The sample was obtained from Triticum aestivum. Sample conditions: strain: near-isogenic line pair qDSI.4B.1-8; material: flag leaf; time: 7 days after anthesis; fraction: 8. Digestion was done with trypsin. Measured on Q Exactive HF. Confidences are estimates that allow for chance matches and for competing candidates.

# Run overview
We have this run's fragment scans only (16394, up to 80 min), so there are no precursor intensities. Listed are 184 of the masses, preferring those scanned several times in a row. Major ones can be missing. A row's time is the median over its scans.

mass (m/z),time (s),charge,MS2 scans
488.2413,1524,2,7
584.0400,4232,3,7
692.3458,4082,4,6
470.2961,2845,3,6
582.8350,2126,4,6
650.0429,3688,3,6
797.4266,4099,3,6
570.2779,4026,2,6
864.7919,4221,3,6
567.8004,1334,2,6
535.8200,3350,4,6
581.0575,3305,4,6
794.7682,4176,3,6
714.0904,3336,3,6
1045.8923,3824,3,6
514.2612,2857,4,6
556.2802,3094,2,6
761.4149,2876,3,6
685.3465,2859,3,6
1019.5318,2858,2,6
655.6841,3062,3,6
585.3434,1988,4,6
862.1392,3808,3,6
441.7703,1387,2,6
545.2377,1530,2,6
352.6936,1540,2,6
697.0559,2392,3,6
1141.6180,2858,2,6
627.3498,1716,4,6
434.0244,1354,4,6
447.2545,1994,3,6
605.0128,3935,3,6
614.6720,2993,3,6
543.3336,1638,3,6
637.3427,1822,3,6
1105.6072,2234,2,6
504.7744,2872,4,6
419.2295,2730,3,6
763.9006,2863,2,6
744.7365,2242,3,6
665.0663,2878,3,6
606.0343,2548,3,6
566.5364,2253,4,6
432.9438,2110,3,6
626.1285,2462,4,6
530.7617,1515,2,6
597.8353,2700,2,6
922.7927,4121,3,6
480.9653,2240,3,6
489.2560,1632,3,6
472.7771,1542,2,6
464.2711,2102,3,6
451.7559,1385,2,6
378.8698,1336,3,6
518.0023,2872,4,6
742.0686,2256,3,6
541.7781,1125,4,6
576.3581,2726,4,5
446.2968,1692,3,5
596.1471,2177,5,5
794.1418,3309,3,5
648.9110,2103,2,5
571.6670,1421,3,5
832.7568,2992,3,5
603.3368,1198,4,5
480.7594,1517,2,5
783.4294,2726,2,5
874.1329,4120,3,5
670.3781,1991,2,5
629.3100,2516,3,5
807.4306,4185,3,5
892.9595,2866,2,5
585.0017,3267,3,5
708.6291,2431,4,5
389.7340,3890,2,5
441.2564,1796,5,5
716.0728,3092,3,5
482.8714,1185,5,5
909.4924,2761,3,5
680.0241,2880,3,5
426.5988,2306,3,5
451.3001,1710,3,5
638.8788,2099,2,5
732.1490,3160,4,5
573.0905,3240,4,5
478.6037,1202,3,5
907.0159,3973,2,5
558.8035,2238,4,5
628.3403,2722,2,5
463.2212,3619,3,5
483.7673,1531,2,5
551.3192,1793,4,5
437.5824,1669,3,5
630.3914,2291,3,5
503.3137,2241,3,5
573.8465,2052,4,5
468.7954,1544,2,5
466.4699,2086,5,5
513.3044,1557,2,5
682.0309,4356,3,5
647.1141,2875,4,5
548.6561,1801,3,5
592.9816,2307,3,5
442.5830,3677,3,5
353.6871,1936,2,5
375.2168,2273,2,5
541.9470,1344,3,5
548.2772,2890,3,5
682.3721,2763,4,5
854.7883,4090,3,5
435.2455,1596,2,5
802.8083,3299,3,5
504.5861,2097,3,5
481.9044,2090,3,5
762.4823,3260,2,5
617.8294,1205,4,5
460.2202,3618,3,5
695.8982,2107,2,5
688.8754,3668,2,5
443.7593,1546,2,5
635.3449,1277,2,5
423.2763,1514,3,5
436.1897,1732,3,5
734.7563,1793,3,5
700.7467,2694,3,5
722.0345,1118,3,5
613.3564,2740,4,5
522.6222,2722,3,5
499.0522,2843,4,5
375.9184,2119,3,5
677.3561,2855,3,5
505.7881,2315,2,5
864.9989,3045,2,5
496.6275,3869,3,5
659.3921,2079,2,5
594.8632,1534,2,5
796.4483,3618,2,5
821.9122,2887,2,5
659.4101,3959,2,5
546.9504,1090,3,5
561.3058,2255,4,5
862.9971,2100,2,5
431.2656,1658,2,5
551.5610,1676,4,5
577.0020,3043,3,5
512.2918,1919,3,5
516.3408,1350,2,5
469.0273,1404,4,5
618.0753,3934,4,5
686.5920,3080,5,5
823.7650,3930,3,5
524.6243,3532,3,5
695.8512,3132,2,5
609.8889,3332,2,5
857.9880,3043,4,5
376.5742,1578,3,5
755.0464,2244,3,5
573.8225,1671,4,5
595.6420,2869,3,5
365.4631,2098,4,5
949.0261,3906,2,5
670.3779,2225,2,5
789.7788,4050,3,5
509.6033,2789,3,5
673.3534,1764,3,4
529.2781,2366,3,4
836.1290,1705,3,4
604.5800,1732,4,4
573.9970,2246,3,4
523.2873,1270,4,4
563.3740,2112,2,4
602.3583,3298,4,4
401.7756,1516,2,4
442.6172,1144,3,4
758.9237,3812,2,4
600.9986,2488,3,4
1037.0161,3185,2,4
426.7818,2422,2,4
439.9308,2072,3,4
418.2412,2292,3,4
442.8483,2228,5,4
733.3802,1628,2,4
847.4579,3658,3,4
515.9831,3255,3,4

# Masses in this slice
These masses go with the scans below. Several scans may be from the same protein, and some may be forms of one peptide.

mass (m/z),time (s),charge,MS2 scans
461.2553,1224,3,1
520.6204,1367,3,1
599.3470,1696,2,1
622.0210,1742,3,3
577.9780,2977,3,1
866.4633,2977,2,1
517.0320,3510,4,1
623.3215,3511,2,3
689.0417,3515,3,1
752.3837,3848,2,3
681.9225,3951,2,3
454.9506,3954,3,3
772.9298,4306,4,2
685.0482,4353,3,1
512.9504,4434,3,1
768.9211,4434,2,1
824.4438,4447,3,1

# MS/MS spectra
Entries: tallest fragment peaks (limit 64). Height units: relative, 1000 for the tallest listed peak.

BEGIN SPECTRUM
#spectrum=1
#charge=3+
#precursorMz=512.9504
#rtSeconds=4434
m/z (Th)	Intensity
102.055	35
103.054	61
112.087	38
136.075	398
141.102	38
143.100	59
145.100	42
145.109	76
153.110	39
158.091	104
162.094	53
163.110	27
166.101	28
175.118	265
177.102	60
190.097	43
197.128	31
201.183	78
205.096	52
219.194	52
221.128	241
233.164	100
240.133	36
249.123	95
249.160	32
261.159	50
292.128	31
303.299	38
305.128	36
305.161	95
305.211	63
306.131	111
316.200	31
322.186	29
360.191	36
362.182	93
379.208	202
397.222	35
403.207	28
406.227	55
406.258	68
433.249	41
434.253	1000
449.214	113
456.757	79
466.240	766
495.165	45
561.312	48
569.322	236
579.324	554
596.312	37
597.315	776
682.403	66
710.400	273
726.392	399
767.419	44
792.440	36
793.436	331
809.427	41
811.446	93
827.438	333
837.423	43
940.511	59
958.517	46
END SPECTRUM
Ions assigned:
175.118 → y1
322.186 → y2
379.208 → y3
466.240 → y4
579.324 → y5
726.392 → y6
827.438 → y7
940.511 → y8
434.253 → b1
597.315 → b2
710.400 → b3
811.446 → b4
958.517 → b5
158.091 → y1-NH3
305.161 → y2-NH3
362.182 → y3-NH3
449.214 → y4-NH3
561.312 → y5-H2O
809.427 → y7-H2O
793.436 → b4-H2O
406.258 → a1
569.322 → a2
682.403 → a3
177.102 → internal GF-CO
205.096 → internal GF
221.128 → internal TF-CO
233.164 → internal FL-CO
249.123 → internal TF
261.159 → internal FL
292.128 → internal SGF
102.055 → imm(E)
112.087 → imm(R-NH3)
136.075 → imm(Y)
305.211 → tag ion
Peptide call: (itraq8)-EYLTFLSGFR - almost certain
From: PsbP C-terminal domain-containing protein (LOC123152199, A0A3B6RDN9)

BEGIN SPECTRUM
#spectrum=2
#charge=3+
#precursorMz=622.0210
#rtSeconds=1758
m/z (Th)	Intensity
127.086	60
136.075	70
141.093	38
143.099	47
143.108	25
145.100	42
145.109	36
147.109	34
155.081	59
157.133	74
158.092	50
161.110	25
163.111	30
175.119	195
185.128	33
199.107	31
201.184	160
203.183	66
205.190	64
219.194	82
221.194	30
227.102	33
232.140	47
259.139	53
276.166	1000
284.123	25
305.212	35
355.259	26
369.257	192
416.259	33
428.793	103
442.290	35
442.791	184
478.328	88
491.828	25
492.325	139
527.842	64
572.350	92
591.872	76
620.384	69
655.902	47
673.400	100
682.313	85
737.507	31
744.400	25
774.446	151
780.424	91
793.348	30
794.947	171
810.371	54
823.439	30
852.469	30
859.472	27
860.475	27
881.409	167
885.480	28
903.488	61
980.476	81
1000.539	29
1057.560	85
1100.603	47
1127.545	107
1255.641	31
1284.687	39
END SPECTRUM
Ions assigned:
175.119 → y1
276.166 → y2
682.313 → y6
810.371 → y7
881.409 → y8
980.476 → y9
1127.545 → y10
737.507 → b1
369.257 → b1(2+)
442.791 → b2(2+)
492.325 → b3(2+)
527.842 → b4(2+)
591.872 → b5(2+)
620.384 → b6(2+)
655.902 → b7(2+)
794.947 → b9(2+)
158.092 → y1-NH3
259.139 → y2-NH3
793.348 → y7-NH3
136.075 → imm(Y)
305.212 → tag ion
Peptide call: (itraq8)-K(itraq8)FVAQGAYDTR - almost certain
From: Vacuolar proton pump subunit B (CFC21_041750, A0A9R1JUJ3)

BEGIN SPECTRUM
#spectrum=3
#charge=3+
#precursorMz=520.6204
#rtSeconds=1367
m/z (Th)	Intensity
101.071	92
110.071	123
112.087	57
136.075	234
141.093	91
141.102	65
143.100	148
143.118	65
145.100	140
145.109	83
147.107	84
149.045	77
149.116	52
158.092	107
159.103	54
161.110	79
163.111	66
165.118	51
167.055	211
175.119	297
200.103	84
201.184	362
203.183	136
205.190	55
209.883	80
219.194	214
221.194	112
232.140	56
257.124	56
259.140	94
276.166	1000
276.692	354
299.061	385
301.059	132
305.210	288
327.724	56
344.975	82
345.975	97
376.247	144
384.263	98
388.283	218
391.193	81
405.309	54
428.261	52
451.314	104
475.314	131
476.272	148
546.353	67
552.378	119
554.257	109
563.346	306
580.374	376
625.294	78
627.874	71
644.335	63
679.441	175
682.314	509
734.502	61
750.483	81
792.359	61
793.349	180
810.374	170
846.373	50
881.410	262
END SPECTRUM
Relative to scan 2, the neutral mass is about 304.20 Da lighter. The peaks in common include that scan's y1, y2, y6, y7 and y8.
Ions assigned:
175.119 → y1
276.166 → y2
391.193 → y3
554.257 → y4
625.294 → y5
682.314 → y6
810.374 → y7
881.410 → y8
580.374 → b2
679.441 → b3
750.483 → b4
158.092 → y1-NH3
259.140 → y2-NH3
792.359 → y7-H2O
793.349 → y7-NH3
563.346 → b2-NH3
405.309 → a1
552.378 → a2
200.103 → internal AQ
257.124 → internal AQG
101.071 → imm(Q)
112.087 → imm(R-NH3)
136.075 → imm(Y)
305.210 → tag ion
Peptide call: K(itraq8)FVAQGAYDTR - highly likely
From: Vacuolar proton pump subunit B (CFC21_041750, A0A9R1JUJ3)

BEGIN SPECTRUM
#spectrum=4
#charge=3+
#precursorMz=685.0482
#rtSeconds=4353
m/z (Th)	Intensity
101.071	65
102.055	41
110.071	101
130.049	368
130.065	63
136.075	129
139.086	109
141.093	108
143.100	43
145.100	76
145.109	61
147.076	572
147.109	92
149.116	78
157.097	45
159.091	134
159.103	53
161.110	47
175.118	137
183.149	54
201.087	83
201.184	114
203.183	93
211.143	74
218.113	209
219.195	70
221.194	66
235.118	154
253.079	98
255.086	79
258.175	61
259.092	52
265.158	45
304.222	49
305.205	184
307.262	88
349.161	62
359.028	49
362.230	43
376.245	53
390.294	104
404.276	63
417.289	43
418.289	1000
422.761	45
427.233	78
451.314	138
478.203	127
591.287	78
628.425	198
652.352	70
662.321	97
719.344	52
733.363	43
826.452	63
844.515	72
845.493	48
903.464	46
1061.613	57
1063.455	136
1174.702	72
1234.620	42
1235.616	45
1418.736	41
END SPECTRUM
Ions assigned:
147.076 → y1
218.113 → y2
418.289 → b1
628.425 → b3
1061.613 → b8
1174.702 → b9
826.452 → b13(2+)
130.049 → y1-NH3
201.087 → y2-NH3
844.515 → b5-H2O
390.294 → a1
183.149 → internal PL-CO
211.143 → internal PL
235.118 → internal PH
349.161 → internal PHN
478.203 → internal PHNE
591.287 → internal PHNEI
662.321 → internal PHNEIA
101.071 → imm(Q)
102.055 → imm(E)
110.071 → imm(H)
Peptide call: (itraq8)-IPLFSAAGLPHNEIAAQ - highly likely
From: Vacuolar proton pump subunit B (CFC21_041750, A0A9R1JUJ3)

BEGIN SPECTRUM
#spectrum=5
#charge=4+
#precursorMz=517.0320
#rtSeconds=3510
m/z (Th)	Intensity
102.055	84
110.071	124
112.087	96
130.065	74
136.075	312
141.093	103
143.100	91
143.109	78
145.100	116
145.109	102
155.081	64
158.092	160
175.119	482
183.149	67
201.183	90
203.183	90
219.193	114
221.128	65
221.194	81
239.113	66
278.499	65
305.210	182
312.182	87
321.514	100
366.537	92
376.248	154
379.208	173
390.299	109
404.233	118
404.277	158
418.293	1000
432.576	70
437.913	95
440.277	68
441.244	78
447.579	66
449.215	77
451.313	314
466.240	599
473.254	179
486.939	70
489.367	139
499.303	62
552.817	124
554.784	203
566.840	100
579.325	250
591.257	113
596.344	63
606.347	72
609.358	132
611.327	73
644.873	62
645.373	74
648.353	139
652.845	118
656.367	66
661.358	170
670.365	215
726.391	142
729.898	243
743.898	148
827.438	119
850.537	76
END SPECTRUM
Relative to scan 1, this peptide measures about 528.27 Da heavier. Recurring here: scan 1's y1, y3, y4, y5, y6 and y7.
Ions assigned:
175.119 → y1
379.208 → y3
466.240 → y4
579.325 → y5
726.391 → y6
827.438 → y7
278.499 → b4(3+)
321.514 → b5(3+)
670.365 → b8(2+)
743.898 → b9(2+)
158.092 → y1-NH3
449.215 → y4-NH3
473.254 → b5-NH3(2+)
554.784 → b6-NH3(2+)
611.327 → b7-NH3(2+)
661.358 → b8-H2O(2+)
102.055 → imm(E)
112.087 → imm(R-NH3)
136.075 → imm(Y)
305.210 → tag ion
Peptide call: (itraq8)-RSEREYLTFLSGFR - almost certain
From: PsbP C-terminal domain-containing protein (LOC123152199, A0A3B6RDN9)

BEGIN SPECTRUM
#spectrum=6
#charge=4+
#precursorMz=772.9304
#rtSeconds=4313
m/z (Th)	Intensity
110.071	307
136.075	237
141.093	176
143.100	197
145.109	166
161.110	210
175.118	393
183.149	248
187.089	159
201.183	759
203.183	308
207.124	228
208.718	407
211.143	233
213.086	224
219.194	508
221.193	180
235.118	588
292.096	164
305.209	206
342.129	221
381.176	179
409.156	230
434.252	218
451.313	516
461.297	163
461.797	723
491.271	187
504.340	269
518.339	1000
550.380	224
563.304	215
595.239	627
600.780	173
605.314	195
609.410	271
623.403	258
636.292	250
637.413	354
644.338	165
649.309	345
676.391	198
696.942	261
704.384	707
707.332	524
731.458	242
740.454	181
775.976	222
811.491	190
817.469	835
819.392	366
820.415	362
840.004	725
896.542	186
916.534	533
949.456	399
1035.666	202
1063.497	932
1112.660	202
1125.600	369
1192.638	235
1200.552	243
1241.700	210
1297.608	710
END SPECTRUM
Ions assigned:
175.118 → y1
636.292 → y5
707.332 → y6
820.415 → y7
949.456 → y8
1063.497 → y9
1200.552 → y10
600.780 → y10(2+)
1297.608 → y11
649.309 → y11(2+)
461.797 → b3(2+)
1035.666 → b4
518.339 → b4(2+)
623.403 → b6(2+)
696.942 → b7(2+)
740.454 → b8(2+)
775.976 → b9(2+)
811.491 → b10(2+)
840.004 → b11(2+)
896.542 → b12(2+)
731.458 → b8-H2O(2+)
183.149 → internal IP-CO
207.124 → internal PH-CO
211.143 → internal IP
235.118 → internal PH
110.071 → imm(H)
305.209 → tag ion
Peptide call: (itraq8)-GQK(itraq8)IPLFSAAGLPHNEIAAQIC(mmts)R - almost certain
From: Vacuolar proton pump subunit B (CFC21_041750, A0A9R1JUJ3)

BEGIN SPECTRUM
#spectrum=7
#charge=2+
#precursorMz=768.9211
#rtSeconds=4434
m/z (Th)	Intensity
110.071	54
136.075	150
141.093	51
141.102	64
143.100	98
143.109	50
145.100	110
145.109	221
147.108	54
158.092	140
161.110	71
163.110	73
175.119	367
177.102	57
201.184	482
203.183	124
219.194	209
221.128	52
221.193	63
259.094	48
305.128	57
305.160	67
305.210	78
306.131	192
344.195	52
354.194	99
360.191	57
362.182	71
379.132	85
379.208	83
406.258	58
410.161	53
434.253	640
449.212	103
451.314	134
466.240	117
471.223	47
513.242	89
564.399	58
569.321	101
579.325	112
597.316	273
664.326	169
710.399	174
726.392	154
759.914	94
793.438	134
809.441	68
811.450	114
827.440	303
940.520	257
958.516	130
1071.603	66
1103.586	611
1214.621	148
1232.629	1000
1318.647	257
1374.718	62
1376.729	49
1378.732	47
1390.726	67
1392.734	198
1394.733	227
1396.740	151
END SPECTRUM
The same neutral mass as scan 1, in a different charge state and at about the same time. Recurring here: scan 1's b5, y1, y3, y4, y5, y6, y7 and y8.
Ions assigned:
175.119 → y1
379.208 → y3
466.240 → y4
579.325 → y5
726.392 → y6
827.440 → y7
940.520 → y8
1103.586 → y9
434.253 → b1
597.316 → b2
710.399 → b3
811.450 → b4
958.516 → b5
1071.603 → b6
158.092 → y1-NH3
305.160 → y2-NH3
362.182 → y3-NH3
449.212 → y4-NH3
793.438 → b4-H2O
406.258 → a1
569.321 → a2
759.914 → prec-H2O(2+)
136.075 → imm(Y)
305.210 → tag ion
Peptide call: (itraq8)-EYLTFLSGFR - almost certain
From: PsbP C-terminal domain-containing protein (LOC123152199, A0A3B6RDN9)

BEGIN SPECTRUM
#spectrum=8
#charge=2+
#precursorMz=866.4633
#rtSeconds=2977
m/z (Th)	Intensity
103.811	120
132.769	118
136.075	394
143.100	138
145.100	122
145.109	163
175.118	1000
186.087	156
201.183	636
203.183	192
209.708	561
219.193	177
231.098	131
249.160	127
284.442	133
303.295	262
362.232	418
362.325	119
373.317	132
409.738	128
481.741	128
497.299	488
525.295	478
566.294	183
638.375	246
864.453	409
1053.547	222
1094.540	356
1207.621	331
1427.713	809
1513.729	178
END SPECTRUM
Ions assigned:
175.118 → y1
566.294 → y4
864.453 → y7
1094.540 → y9
1207.621 → y10
362.232 → b1
525.295 → b2
638.375 → b3
1053.547 → b7
497.299 → a2
186.087 → internal GQ
231.098 → internal TE
136.075 → imm(Y)
Peptide call: (itraq8)-GYITEGQIYIDR - almost certain
From: Vacuolar proton pump subunit B (CFC21_041750, A0A9R1JUJ3)

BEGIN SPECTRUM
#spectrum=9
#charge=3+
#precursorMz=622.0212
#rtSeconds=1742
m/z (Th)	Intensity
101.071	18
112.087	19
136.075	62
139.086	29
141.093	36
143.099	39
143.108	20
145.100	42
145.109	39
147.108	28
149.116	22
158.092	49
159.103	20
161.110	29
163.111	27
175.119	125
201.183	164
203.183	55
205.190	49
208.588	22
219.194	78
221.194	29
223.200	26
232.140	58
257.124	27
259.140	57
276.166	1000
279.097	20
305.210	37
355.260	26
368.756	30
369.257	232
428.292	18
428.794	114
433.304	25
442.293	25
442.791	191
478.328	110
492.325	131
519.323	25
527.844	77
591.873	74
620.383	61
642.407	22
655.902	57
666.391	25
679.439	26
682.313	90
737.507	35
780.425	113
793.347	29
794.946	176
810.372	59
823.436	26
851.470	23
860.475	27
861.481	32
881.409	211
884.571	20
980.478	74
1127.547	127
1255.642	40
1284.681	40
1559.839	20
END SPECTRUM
The same precursor as scan 2 and at about the same time. The peaks in common include that scan's b9(2+), y1, y2, y6, y7, y8, y9 and y10.
Ions assigned:
175.119 → y1
276.166 → y2
682.313 → y6
810.372 → y7
881.409 → y8
980.478 → y9
1127.547 → y10
737.507 → b1
369.257 → b1(2+)
884.571 → b2
442.791 → b2(2+)
492.325 → b3(2+)
527.844 → b4(2+)
591.873 → b5(2+)
620.383 → b6(2+)
655.902 → b7(2+)
794.946 → b9(2+)
158.092 → y1-NH3
259.140 → y2-NH3
793.347 → y7-NH3
519.323 → b4-NH3(2+)
257.124 → internal AQG
279.097 → internal YD
101.071 → imm(Q)
112.087 → imm(R-NH3)
136.075 → imm(Y)
305.210 → tag ion
Peptide call: (itraq8)-K(itraq8)FVAQGAYDTR - almost certain
From: Vacuolar proton pump subunit B (CFC21_041750, A0A9R1JUJ3)

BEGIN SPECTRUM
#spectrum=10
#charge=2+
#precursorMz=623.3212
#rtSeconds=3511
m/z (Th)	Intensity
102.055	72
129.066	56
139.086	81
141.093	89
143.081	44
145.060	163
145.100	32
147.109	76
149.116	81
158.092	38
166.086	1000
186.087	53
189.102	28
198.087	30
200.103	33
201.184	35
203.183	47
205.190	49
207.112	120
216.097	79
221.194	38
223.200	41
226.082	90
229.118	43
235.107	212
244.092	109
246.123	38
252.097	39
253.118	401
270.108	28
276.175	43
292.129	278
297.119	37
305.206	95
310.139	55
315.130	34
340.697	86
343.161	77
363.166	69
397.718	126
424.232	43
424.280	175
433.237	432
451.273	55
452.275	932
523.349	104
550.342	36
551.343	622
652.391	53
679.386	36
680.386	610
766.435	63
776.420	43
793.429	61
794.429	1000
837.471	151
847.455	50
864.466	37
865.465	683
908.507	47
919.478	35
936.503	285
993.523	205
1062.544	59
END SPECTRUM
Ions assigned:
166.086 → y1
253.118 → y2
310.139 → y3
452.275 → b1
551.343 → b2
680.386 → b3
794.429 → b4
865.465 → b5
936.503 → b6
993.523 → b7
235.107 → y2-H2O
292.129 → y3-H2O
363.166 → y4-H2O
776.420 → b4-H2O
847.455 → b5-H2O
919.478 → b6-NH3
1062.544 → b8-H2O
424.280 → a1
523.349 → a2
652.391 → a3
766.435 → a4
837.471 → a5
908.507 → a6
129.066 → internal AG
143.081 → internal AA
145.060 → internal GS
158.092 → internal NA-CO
186.087 → internal NA
198.087 → internal AGS-H2O
200.103 → internal AAG
216.097 → internal AGS
226.082 → internal EN-H2O
229.118 → internal VE
244.092 → internal EN
297.119 → internal ENA-H2O
315.130 → internal ENA
343.161 → internal VEN
102.055 → imm(E)
Peptide call: (itraq8)-FVENAAGSF - almost certain
From: Oxygen-evolving enhancer protein 2, chloroplastic (PSBP, Q00434)

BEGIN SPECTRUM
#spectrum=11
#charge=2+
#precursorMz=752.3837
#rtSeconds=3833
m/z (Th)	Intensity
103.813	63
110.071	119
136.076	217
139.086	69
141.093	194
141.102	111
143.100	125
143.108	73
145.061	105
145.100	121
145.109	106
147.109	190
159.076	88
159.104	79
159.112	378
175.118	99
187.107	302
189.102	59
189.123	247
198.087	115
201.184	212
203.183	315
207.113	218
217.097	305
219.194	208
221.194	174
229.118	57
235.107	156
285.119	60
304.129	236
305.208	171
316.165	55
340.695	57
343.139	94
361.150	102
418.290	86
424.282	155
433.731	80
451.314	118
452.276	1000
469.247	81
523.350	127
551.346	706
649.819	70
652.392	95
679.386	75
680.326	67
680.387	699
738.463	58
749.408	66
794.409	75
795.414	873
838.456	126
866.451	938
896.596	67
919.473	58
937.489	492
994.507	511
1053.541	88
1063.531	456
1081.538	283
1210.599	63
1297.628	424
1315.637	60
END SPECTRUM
Compared with scan 10, the neutral mass is about 258.12 Da heavier. Shared peaks include scan 10's b1, b2 and b3.
Ions assigned:
189.123 → y2
452.276 → b1
551.346 → b2
680.387 → b3
795.414 → b4
866.451 → b5
937.489 → b6
994.507 → b7
1081.538 → b8
1315.637 → b10
919.473 → b6-H2O
1063.531 → b8-H2O
1210.599 → b9-H2O
1297.628 → b10-H2O
424.282 → a1
523.350 → a2
652.392 → a3
838.456 → a5
1053.541 → a8
145.061 → internal GS
159.112 → internal SV-CO
187.107 → internal SV
207.113 → internal SF-CO
217.097 → internal SF-H2O
229.118 → internal VE
235.107 → internal SF
Peptide call: (itraq8)-FVEN(deam)AAGSFSVA - almost certain
From: Oxygen-evolving enhancer protein 2, chloroplastic (PSBP, Q00434)

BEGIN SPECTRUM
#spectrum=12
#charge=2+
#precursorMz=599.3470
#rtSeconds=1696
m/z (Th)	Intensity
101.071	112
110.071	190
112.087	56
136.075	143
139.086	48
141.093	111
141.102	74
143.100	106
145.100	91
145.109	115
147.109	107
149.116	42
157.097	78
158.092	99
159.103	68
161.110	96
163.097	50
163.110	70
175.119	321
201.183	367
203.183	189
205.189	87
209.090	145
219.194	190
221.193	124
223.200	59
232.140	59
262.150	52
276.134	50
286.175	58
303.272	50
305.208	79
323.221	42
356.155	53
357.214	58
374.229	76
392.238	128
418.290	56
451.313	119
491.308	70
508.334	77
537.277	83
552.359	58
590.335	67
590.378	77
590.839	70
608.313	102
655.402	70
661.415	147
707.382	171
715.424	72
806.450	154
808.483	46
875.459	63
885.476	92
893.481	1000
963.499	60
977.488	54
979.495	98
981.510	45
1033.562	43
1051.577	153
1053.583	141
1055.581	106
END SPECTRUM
Ions assigned:
175.119 → y1
262.150 → y2
537.277 → y4
608.313 → y5
707.382 → y6
806.450 → y7
392.238 → b1
491.308 → b2
590.378 → b3
661.415 → b4
808.483 → b5
158.092 → y1-NH3
590.335 → prec-H2O(2+)
590.839 → prec-NH3(2+)
101.071 → imm(Q)
112.087 → imm(R-NH3)
Peptide call: (itraq8)-SVVAFQSR - almost certain
From: Uncharacterized protein (CFC21_050910, A0A9R1G5F5)

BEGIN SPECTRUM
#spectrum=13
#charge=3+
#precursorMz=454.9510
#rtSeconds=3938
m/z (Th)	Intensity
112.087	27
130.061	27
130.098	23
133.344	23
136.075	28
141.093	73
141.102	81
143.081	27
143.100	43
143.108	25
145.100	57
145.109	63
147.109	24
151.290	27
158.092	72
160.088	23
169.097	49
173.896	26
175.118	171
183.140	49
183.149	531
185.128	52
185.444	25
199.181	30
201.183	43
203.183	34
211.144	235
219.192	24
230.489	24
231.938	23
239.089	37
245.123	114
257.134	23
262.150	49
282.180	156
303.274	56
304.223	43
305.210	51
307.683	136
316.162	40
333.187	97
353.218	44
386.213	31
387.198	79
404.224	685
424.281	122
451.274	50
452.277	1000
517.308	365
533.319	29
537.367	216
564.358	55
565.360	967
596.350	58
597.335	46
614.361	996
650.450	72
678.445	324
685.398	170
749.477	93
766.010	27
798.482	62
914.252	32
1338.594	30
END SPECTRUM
Ions assigned:
175.118 → y1
262.150 → y2
333.187 → y3
404.224 → y4
517.308 → y5
614.361 → y6
307.683 → y6(2+)
685.398 → y7
798.482 → y8
452.277 → b1
565.360 → b2
678.445 → b3
749.477 → b4
158.092 → y1-NH3
245.123 → y2-NH3
316.162 → y3-NH3
386.213 → y4-H2O
387.198 → y4-NH3
596.350 → y6-H2O
597.335 → y6-NH3
424.281 → a1
537.367 → a2
650.450 → a3
141.102 → internal AP-CO
143.081 → internal AA
169.097 → internal AP
183.149 → internal PI-CO
185.128 → internal LA
211.144 → internal PI
282.180 → internal LAP
353.218 → internal APIA
112.087 → imm(R-NH3)
305.210 → tag ion
Peptide call: (itraq8)-FLLAPIAASR - almost certain
From: Uncharacterized protein (CFC21_050910, A0A9R1G5F5)

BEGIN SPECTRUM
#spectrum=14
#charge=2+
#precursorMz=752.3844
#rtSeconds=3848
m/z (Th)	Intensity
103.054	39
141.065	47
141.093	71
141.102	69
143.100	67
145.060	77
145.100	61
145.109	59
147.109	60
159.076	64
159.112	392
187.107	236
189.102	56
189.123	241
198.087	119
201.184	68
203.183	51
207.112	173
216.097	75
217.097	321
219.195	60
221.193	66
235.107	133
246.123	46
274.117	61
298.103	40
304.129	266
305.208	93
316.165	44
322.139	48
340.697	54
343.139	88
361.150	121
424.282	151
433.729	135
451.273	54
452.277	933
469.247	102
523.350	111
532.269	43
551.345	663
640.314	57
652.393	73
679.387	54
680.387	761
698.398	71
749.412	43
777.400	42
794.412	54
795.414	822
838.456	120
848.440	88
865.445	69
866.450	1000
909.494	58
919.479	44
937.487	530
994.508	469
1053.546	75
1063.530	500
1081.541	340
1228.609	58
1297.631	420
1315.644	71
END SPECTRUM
The same precursor as scan 11 and at about the same time. Recurring here: that scan's b3, b4, b5, b6, b7, b8, b10 and y2.
Ions assigned:
189.123 → y2
452.277 → b1
551.345 → b2
680.387 → b3
795.414 → b4
866.450 → b5
937.487 → b6
994.508 → b7
1081.541 → b8
1228.609 → b9
1315.644 → b10
777.400 → b4-H2O
848.440 → b5-H2O
919.479 → b6-H2O
1063.530 → b8-H2O
1297.631 → b10-H2O
424.282 → a1
523.350 → a2
652.393 → a3
838.456 → a5
909.494 → a6
1053.546 → a8
145.060 → internal GS
159.112 → internal SV-CO
187.107 → internal SV
198.087 → internal AGS-H2O
207.112 → internal SF-CO
216.097 → internal AGS
217.097 → internal SF-H2O
235.107 → internal SF
304.129 → internal SFS-H2O
322.139 → internal SFS
Peptide call: (itraq8)-FVEN(deam)AAGSFSVA - almost certain
From: Oxygen-evolving enhancer protein 2, chloroplastic (PSBP, Q00434)

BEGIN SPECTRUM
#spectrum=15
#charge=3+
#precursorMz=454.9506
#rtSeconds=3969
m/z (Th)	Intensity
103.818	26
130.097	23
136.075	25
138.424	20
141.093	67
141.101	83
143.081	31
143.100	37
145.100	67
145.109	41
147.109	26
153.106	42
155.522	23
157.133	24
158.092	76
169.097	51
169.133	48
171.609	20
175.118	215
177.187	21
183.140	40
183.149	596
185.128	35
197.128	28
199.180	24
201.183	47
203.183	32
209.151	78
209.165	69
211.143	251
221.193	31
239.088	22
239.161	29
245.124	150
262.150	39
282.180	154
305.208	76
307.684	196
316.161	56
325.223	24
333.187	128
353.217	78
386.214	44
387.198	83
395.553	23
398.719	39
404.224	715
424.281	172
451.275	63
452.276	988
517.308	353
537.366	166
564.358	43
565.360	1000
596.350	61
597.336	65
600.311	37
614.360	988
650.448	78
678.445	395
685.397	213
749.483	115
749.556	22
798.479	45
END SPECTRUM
Same precursor as scan 13. Shared peaks include that scan's y2, y3, y4, y5, y6, y6(2+), y7 and y8.
Ions assigned:
175.118 → y1
262.150 → y2
333.187 → y3
404.224 → y4
517.308 → y5
614.360 → y6
307.684 → y6(2+)
685.397 → y7
798.479 → y8
452.276 → b1
565.360 → b2
678.445 → b3
749.483 → b4
158.092 → y1-NH3
245.124 → y2-NH3
316.161 → y3-NH3
386.214 → y4-H2O
387.198 → y4-NH3
596.350 → y6-H2O
597.336 → y6-NH3
424.281 → a1
537.366 → a2
650.448 → a3
141.101 → internal AP-CO
143.081 → internal AA
157.133 → internal LA-CO
169.097 → internal AP
183.149 → internal PI-CO
185.128 → internal LA
211.143 → internal PI
282.180 → internal LAP
353.217 → internal APIA
Peptide call: (itraq8)-FLLAPIAASR - almost certain
From: Uncharacterized protein (CFC21_050910, A0A9R1G5F5)

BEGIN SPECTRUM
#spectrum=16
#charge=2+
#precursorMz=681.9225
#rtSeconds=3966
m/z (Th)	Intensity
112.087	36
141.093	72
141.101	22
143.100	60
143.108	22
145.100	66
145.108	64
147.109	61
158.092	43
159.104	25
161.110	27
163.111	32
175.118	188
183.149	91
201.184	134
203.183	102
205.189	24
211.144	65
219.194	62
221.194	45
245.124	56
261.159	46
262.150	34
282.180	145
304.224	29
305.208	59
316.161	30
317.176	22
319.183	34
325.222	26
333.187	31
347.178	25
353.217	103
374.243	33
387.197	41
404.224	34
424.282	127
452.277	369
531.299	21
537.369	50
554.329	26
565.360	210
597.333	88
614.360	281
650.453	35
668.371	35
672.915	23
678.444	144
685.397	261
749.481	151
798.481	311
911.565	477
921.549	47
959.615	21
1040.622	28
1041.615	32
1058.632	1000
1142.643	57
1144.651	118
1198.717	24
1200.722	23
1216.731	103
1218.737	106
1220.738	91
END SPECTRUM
The same neutral mass as scan 15, at another charge and at about the same time. The peaks in common include that scan's b4, y1, y2, y3, y4, y6, y7 and y8.
Ions assigned:
175.118 → y1
262.150 → y2
333.187 → y3
404.224 → y4
614.360 → y6
685.397 → y7
798.481 → y8
911.565 → y9
452.277 → b1
565.360 → b2
678.444 → b3
749.481 → b4
959.615 → b6
158.092 → y1-NH3
245.124 → y2-NH3
316.161 → y3-NH3
387.197 → y4-NH3
597.333 → y6-NH3
668.371 → y7-NH3
424.282 → a1
537.369 → a2
650.453 → a3
672.915 → prec-H2O(2+)
183.149 → internal PI-CO
211.144 → internal PI
282.180 → internal LAP
353.217 → internal APIA
112.087 → imm(R-NH3)
Peptide call: (itraq8)-FLLAPIAASR - almost certain
From: Uncharacterized protein (CFC21_050910, A0A9R1G5F5)

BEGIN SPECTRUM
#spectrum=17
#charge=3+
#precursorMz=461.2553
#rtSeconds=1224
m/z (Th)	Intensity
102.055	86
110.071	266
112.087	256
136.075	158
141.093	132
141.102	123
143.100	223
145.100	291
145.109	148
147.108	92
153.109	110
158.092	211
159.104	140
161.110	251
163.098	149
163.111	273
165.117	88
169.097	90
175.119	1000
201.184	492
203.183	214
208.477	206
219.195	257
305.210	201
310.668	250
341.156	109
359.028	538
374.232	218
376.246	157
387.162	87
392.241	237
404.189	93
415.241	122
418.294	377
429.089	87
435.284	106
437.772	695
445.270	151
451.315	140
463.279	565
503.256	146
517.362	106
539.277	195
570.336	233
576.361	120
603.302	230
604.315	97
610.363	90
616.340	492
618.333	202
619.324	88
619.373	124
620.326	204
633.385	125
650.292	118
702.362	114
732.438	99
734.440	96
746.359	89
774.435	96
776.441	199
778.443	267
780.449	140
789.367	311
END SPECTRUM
Ions assigned:
175.119 → y1
620.326 → y5
310.668 → y5(2+)
392.241 → b1
463.279 → b2
576.361 → b3
633.385 → b4
604.315 → b9(2+)
158.092 → y1-NH3
415.241 → y3-NH3
603.302 → y5-NH3
789.367 → y7-NH3
445.270 → b2-H2O
435.284 → a2
102.055 → imm(E)
112.087 → imm(R-NH3)
305.210 → tag ion
Peptide call: (itraq8)-SAIGEGMTRR - almost certain
From: Vacuolar proton pump subunit B (CFC21_041750, A0A9R1JUJ3)

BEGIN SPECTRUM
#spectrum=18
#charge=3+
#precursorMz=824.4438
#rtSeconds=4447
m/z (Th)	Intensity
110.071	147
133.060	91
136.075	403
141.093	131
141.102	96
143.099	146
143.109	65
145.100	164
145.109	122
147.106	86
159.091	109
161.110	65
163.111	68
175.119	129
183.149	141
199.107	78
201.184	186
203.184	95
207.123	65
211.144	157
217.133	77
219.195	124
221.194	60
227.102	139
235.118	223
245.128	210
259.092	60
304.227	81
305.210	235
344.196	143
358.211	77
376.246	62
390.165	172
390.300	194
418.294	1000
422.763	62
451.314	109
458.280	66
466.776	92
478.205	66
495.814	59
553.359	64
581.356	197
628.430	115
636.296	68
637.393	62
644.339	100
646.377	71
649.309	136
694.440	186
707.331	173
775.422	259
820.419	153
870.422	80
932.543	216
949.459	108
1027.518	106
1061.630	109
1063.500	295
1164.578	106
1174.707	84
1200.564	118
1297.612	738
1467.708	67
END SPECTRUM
Compared with scan 4, this peptide measures about 418.19 Da heavier. The peaks in common include that scan's b1, b3, b8 and b9. Shifted by that mass: scan 4's y2 to 636.296 (y5 here).
Ions assigned:
175.119 → y1
636.296 → y5
707.331 → y6
820.419 → y7
949.459 → y8
1063.500 → y9
1200.564 → y10
1297.612 → y11
649.309 → y11(2+)
1467.708 → y13
1027.518 → y19(2+)
418.294 → b1
628.430 → b3
1061.630 → b8
1174.707 → b9
390.300 → a1
358.211 → internal PLF
478.205 → internal PHNE
110.071 → imm(H)
305.210 → tag ion
Peptide call: (itraq8)-IPLFSAAGLPHNEIAAQIC(mmts)R - almost certain
From: Vacuolar proton pump subunit B (CFC21_041750, A0A9R1JUJ3)
Likely also present: (itraq8)-AGNVEPYEFILPPTWK(itraq8)/3 at m/z 823.79, with y2 637.393, b4 646.377, b5 775.422, y5 932.543, b8 1164.578

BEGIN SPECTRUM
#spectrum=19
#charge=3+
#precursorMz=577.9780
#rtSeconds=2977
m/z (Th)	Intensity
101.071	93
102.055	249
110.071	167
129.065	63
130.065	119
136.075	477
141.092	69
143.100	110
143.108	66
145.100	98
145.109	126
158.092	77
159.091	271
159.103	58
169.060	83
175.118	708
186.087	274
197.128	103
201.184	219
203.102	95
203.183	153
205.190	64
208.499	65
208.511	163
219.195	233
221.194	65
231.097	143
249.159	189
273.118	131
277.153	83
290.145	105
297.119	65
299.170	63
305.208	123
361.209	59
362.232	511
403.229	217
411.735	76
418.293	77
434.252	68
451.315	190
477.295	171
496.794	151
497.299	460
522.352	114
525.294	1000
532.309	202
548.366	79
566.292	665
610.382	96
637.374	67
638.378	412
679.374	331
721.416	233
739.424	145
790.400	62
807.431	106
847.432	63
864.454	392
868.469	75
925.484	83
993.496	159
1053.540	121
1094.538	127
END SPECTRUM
Same neutral mass as scan 8, at another charge and at about the same time. Shared peaks include that scan's b1, b2, b3, b7, y1, y4, y7 and y9.
Ions assigned:
175.118 → y1
290.145 → y2
403.229 → y3
566.292 → y4
679.374 → y5
807.431 → y6
864.454 → y7
993.496 → y8
1094.538 → y9
362.232 → b1
525.294 → b2
638.378 → b3
739.424 → b4
868.469 → b5
925.484 → b6
1053.540 → b7
158.092 → y1-NH3
273.118 → y2-NH3
790.400 → y6-NH3
847.432 → y7-NH3
721.416 → b4-H2O
497.299 → a2
610.382 → a3
186.087 → internal GQ
203.102 → internal TE-CO
231.097 → internal TE
249.159 → internal YI-CO
277.153 → internal YI
299.170 → internal GQI
101.071 → imm(Q)
102.055 → imm(E)
136.075 → imm(Y)
Peptide call: (itraq8)-GYITEGQIYIDR - almost certain
From: Vacuolar proton pump subunit B (CFC21_041750, A0A9R1JUJ3)

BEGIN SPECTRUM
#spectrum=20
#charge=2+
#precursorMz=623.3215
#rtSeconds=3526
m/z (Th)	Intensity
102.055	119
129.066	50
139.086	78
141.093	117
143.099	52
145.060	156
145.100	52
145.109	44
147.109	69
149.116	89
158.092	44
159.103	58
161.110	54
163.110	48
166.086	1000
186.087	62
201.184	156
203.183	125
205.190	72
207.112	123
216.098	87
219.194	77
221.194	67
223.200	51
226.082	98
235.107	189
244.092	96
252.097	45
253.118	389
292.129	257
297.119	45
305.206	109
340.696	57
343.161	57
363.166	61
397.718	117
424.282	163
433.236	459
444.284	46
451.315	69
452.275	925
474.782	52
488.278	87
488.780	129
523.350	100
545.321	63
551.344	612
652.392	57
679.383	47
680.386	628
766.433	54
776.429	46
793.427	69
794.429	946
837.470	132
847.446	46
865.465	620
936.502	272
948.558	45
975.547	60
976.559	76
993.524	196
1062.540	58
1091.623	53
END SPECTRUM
The same precursor as scan 10 and at about the same time. Shared peaks include that scan's b2, b3, b4, b5, b6, b7, y1 and y2.
Ions assigned:
166.086 → y1
253.118 → y2
452.275 → b1
551.344 → b2
680.386 → b3
794.429 → b4
865.465 → b5
936.502 → b6
993.524 → b7
235.107 → y2-H2O
292.129 → y3-H2O
363.166 → y4-H2O
847.446 → b5-H2O
1062.540 → b8-H2O
424.282 → a1
523.350 → a2
652.392 → a3
766.433 → a4
837.470 → a5
129.066 → internal AG
145.060 → internal GS
158.092 → internal NA-CO
186.087 → internal NA
216.098 → internal AGS
226.082 → internal EN-H2O
244.092 → internal EN
343.161 → internal VEN
102.055 → imm(E)
Peptide call: (itraq8)-FVENAAGSF - almost certain
From: Oxygen-evolving enhancer protein 2, chloroplastic (PSBP, Q00434)

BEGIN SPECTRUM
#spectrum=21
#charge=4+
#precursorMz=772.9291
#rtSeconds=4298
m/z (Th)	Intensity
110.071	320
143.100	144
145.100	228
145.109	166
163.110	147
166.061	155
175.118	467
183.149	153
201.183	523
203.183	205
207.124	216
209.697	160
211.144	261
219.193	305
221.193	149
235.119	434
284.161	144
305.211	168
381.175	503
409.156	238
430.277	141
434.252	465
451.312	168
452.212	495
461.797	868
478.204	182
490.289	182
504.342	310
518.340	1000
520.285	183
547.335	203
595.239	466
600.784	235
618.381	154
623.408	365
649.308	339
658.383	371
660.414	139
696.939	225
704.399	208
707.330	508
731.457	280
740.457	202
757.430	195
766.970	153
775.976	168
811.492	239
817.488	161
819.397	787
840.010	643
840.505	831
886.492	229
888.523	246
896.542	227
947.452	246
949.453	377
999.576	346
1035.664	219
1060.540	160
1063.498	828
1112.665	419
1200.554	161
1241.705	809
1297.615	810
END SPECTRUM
Same precursor as scan 6 and at about the same time. The peaks in common include that scan's y1, y6, y8, y9, y10, y10(2+), y11 and y11(2+).
Ions assigned:
175.118 → y1
707.330 → y6
949.453 → y8
1063.498 → y9
1200.554 → y10
600.784 → y10(2+)
1297.615 → y11
649.308 → y11(2+)
490.289 → b2
461.797 → b3(2+)
1035.664 → b4
518.340 → b4(2+)
623.408 → b6(2+)
696.939 → b7(2+)
740.457 → b8(2+)
775.976 → b9(2+)
811.492 → b10(2+)
840.010 → b11(2+)
896.542 → b12(2+)
731.457 → b8-H2O(2+)
766.970 → b9-H2O(2+)
183.149 → internal IP-CO
207.124 → internal PH-CO
211.144 → internal IP
235.119 → internal PH
478.204 → internal PHNE
110.071 → imm(H)
305.211 → tag ion
840.505 → b11(2+) isotope
Peptide call: (itraq8)-GQK(itraq8)IPLFSAAGLPHNEIAAQIC(mmts)R - almost certain
From: Vacuolar proton pump subunit B (CFC21_041750, A0A9R1JUJ3)

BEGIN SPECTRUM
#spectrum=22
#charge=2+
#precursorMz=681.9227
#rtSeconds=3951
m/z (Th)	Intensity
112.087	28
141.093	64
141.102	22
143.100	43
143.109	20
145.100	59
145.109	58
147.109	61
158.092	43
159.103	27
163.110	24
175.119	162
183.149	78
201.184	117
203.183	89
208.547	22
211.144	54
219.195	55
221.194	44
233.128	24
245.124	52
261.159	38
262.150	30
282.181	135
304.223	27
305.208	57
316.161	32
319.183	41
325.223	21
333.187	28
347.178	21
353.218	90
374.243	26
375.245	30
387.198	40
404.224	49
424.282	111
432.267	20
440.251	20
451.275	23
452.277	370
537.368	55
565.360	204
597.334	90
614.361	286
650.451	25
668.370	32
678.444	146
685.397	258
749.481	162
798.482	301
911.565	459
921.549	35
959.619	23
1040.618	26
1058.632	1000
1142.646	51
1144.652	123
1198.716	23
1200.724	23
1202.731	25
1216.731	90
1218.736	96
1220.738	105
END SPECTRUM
The same neutral mass as scan 13, at another charge and at about the same time. The peaks in common include scan 13's b4, y1, y2, y3, y4, y6, y7 and y8.
Ions assigned:
175.119 → y1
262.150 → y2
333.187 → y3
404.224 → y4
614.361 → y6
685.397 → y7
798.482 → y8
911.565 → y9
452.277 → b1
565.360 → b2
678.444 → b3
749.481 → b4
959.619 → b6
158.092 → y1-NH3
245.124 → y2-NH3
316.161 → y3-NH3
387.198 → y4-NH3
597.334 → y6-NH3
668.370 → y7-NH3
424.282 → a1
537.368 → a2
650.451 → a3
183.149 → internal PI-CO
211.144 → internal PI
282.181 → internal LAP
353.218 → internal APIA
440.251 → internal PIAAS
112.087 → imm(R-NH3)
Peptide call: (itraq8)-FLLAPIAASR - almost certain
From: Uncharacterized protein (CFC21_050910, A0A9R1G5F5)

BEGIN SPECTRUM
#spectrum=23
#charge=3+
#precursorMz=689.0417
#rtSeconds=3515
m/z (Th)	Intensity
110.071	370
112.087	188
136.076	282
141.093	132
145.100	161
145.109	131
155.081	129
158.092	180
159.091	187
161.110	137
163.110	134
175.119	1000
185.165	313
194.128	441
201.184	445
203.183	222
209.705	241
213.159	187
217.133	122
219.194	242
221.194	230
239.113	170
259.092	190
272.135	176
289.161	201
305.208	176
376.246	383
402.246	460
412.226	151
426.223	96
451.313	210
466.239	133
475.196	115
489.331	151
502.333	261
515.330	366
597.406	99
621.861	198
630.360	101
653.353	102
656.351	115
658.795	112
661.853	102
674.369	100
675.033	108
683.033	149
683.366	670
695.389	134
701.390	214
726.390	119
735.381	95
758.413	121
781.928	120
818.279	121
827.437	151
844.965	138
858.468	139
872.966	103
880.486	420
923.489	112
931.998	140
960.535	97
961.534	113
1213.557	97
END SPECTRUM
Same neutral mass as scan 5, at another charge and at about the same time. The peaks in common include that scan's y1, y4, y6 and y7.
Ions assigned:
175.119 → y1
466.239 → y4
726.390 → y6
827.437 → y7
158.092 → y1-NH3
923.489 → y8-NH3
661.853 → b8-NH3(2+)
735.381 → b9-NH3(2+)
683.033 → prec-H2O(3+)
683.366 → prec-NH3(3+)
112.087 → imm(R-NH3)
136.076 → imm(Y)
Peptide call: (itraq8)-RSEREYLTFLSGFR - highly likely
From: PsbP C-terminal domain-containing protein (LOC123152199, A0A3B6RDN9)

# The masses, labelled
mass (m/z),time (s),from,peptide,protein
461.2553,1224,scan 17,(itraq8)-SAIGEGMTRR,Vacuolar proton pump subunit B (A0A9R1JUJ3)
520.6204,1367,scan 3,K(itraq8)FVAQGAYDTR,Vacuolar proton pump subunit B (A0A9R1JUJ3)
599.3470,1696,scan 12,(itraq8)-SVVAFQSR,Uncharacterized protein (A0A9R1G5F5)
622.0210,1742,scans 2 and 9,(itraq8)-K(itraq8)FVAQGAYDTR,Vacuolar proton pump subunit B (A0A9R1JUJ3)
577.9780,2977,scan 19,(itraq8)-GYITEGQIYIDR,Vacuolar proton pump subunit B (A0A9R1JUJ3)
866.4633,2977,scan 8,(itraq8)-GYITEGQIYIDR,Vacuolar proton pump subunit B (A0A9R1JUJ3)
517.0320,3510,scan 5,(itraq8)-RSEREYLTFLSGFR,PsbP C-terminal domain-containing protein (A0A3B6RDN9)
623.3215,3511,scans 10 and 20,(itraq8)-FVENAAGSF,PSBP
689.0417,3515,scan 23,(itraq8)-RSEREYLTFLSGFR,PsbP C-terminal domain-containing protein (A0A3B6RDN9)
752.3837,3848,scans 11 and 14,(itraq8)-FVEN(deam)AAGSFSVA,PSBP
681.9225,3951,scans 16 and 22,(itraq8)-FLLAPIAASR,Uncharacterized protein (A0A9R1G5F5)
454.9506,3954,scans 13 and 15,(itraq8)-FLLAPIAASR,Uncharacterized protein (A0A9R1G5F5)
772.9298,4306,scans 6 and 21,(itraq8)-GQK(itraq8)IPLFSAAGLPHNEIAAQIC(mmts)R,Vacuolar proton pump subunit B (A0A9R1JUJ3)
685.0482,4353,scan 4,(itraq8)-IPLFSAAGLPHNEIAAQ,Vacuolar proton pump subunit B (A0A9R1JUJ3)
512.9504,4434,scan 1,(itraq8)-EYLTFLSGFR,PsbP C-terminal domain-containing protein (A0A3B6RDN9)
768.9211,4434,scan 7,(itraq8)-EYLTFLSGFR,PsbP C-terminal domain-containing protein (A0A3B6RDN9)
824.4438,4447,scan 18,(itraq8)-IPLFSAAGLPHNEIAAQIC(mmts)R,Vacuolar proton pump subunit B (A0A9R1JUJ3)

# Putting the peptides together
- Scans 1, 5, 7 and 23: 2 peptides of PsbP C-terminal domain-containing protein (LOC123152199, A0A3B6RDN9). These scans cover residues 129-142 of its 242 residues.
- Scans 2, 3, 4, 6, 8, 9, 17, 18, 19 and 21: 6 peptides of Vacuolar proton pump subunit B (CFC21_041750, A0A9R1JUJ3). These scans cover residues 160-182, 406-417, 440-449 and 497-507 of its 546 residues.
- Scans 10, 11, 14 and 20: 2 peptides of Oxygen-evolving enhancer protein 2, chloroplastic (PSBP, Q00434). These scans cover residues 247-258 of its 258 residues.
- Scans 12, 13, 15, 16 and 22: 2 peptides of Uncharacterized protein (CFC21_050910, A0A9R1G5F5). These scans cover residues 95-104 and 145-152 of its 237 residues.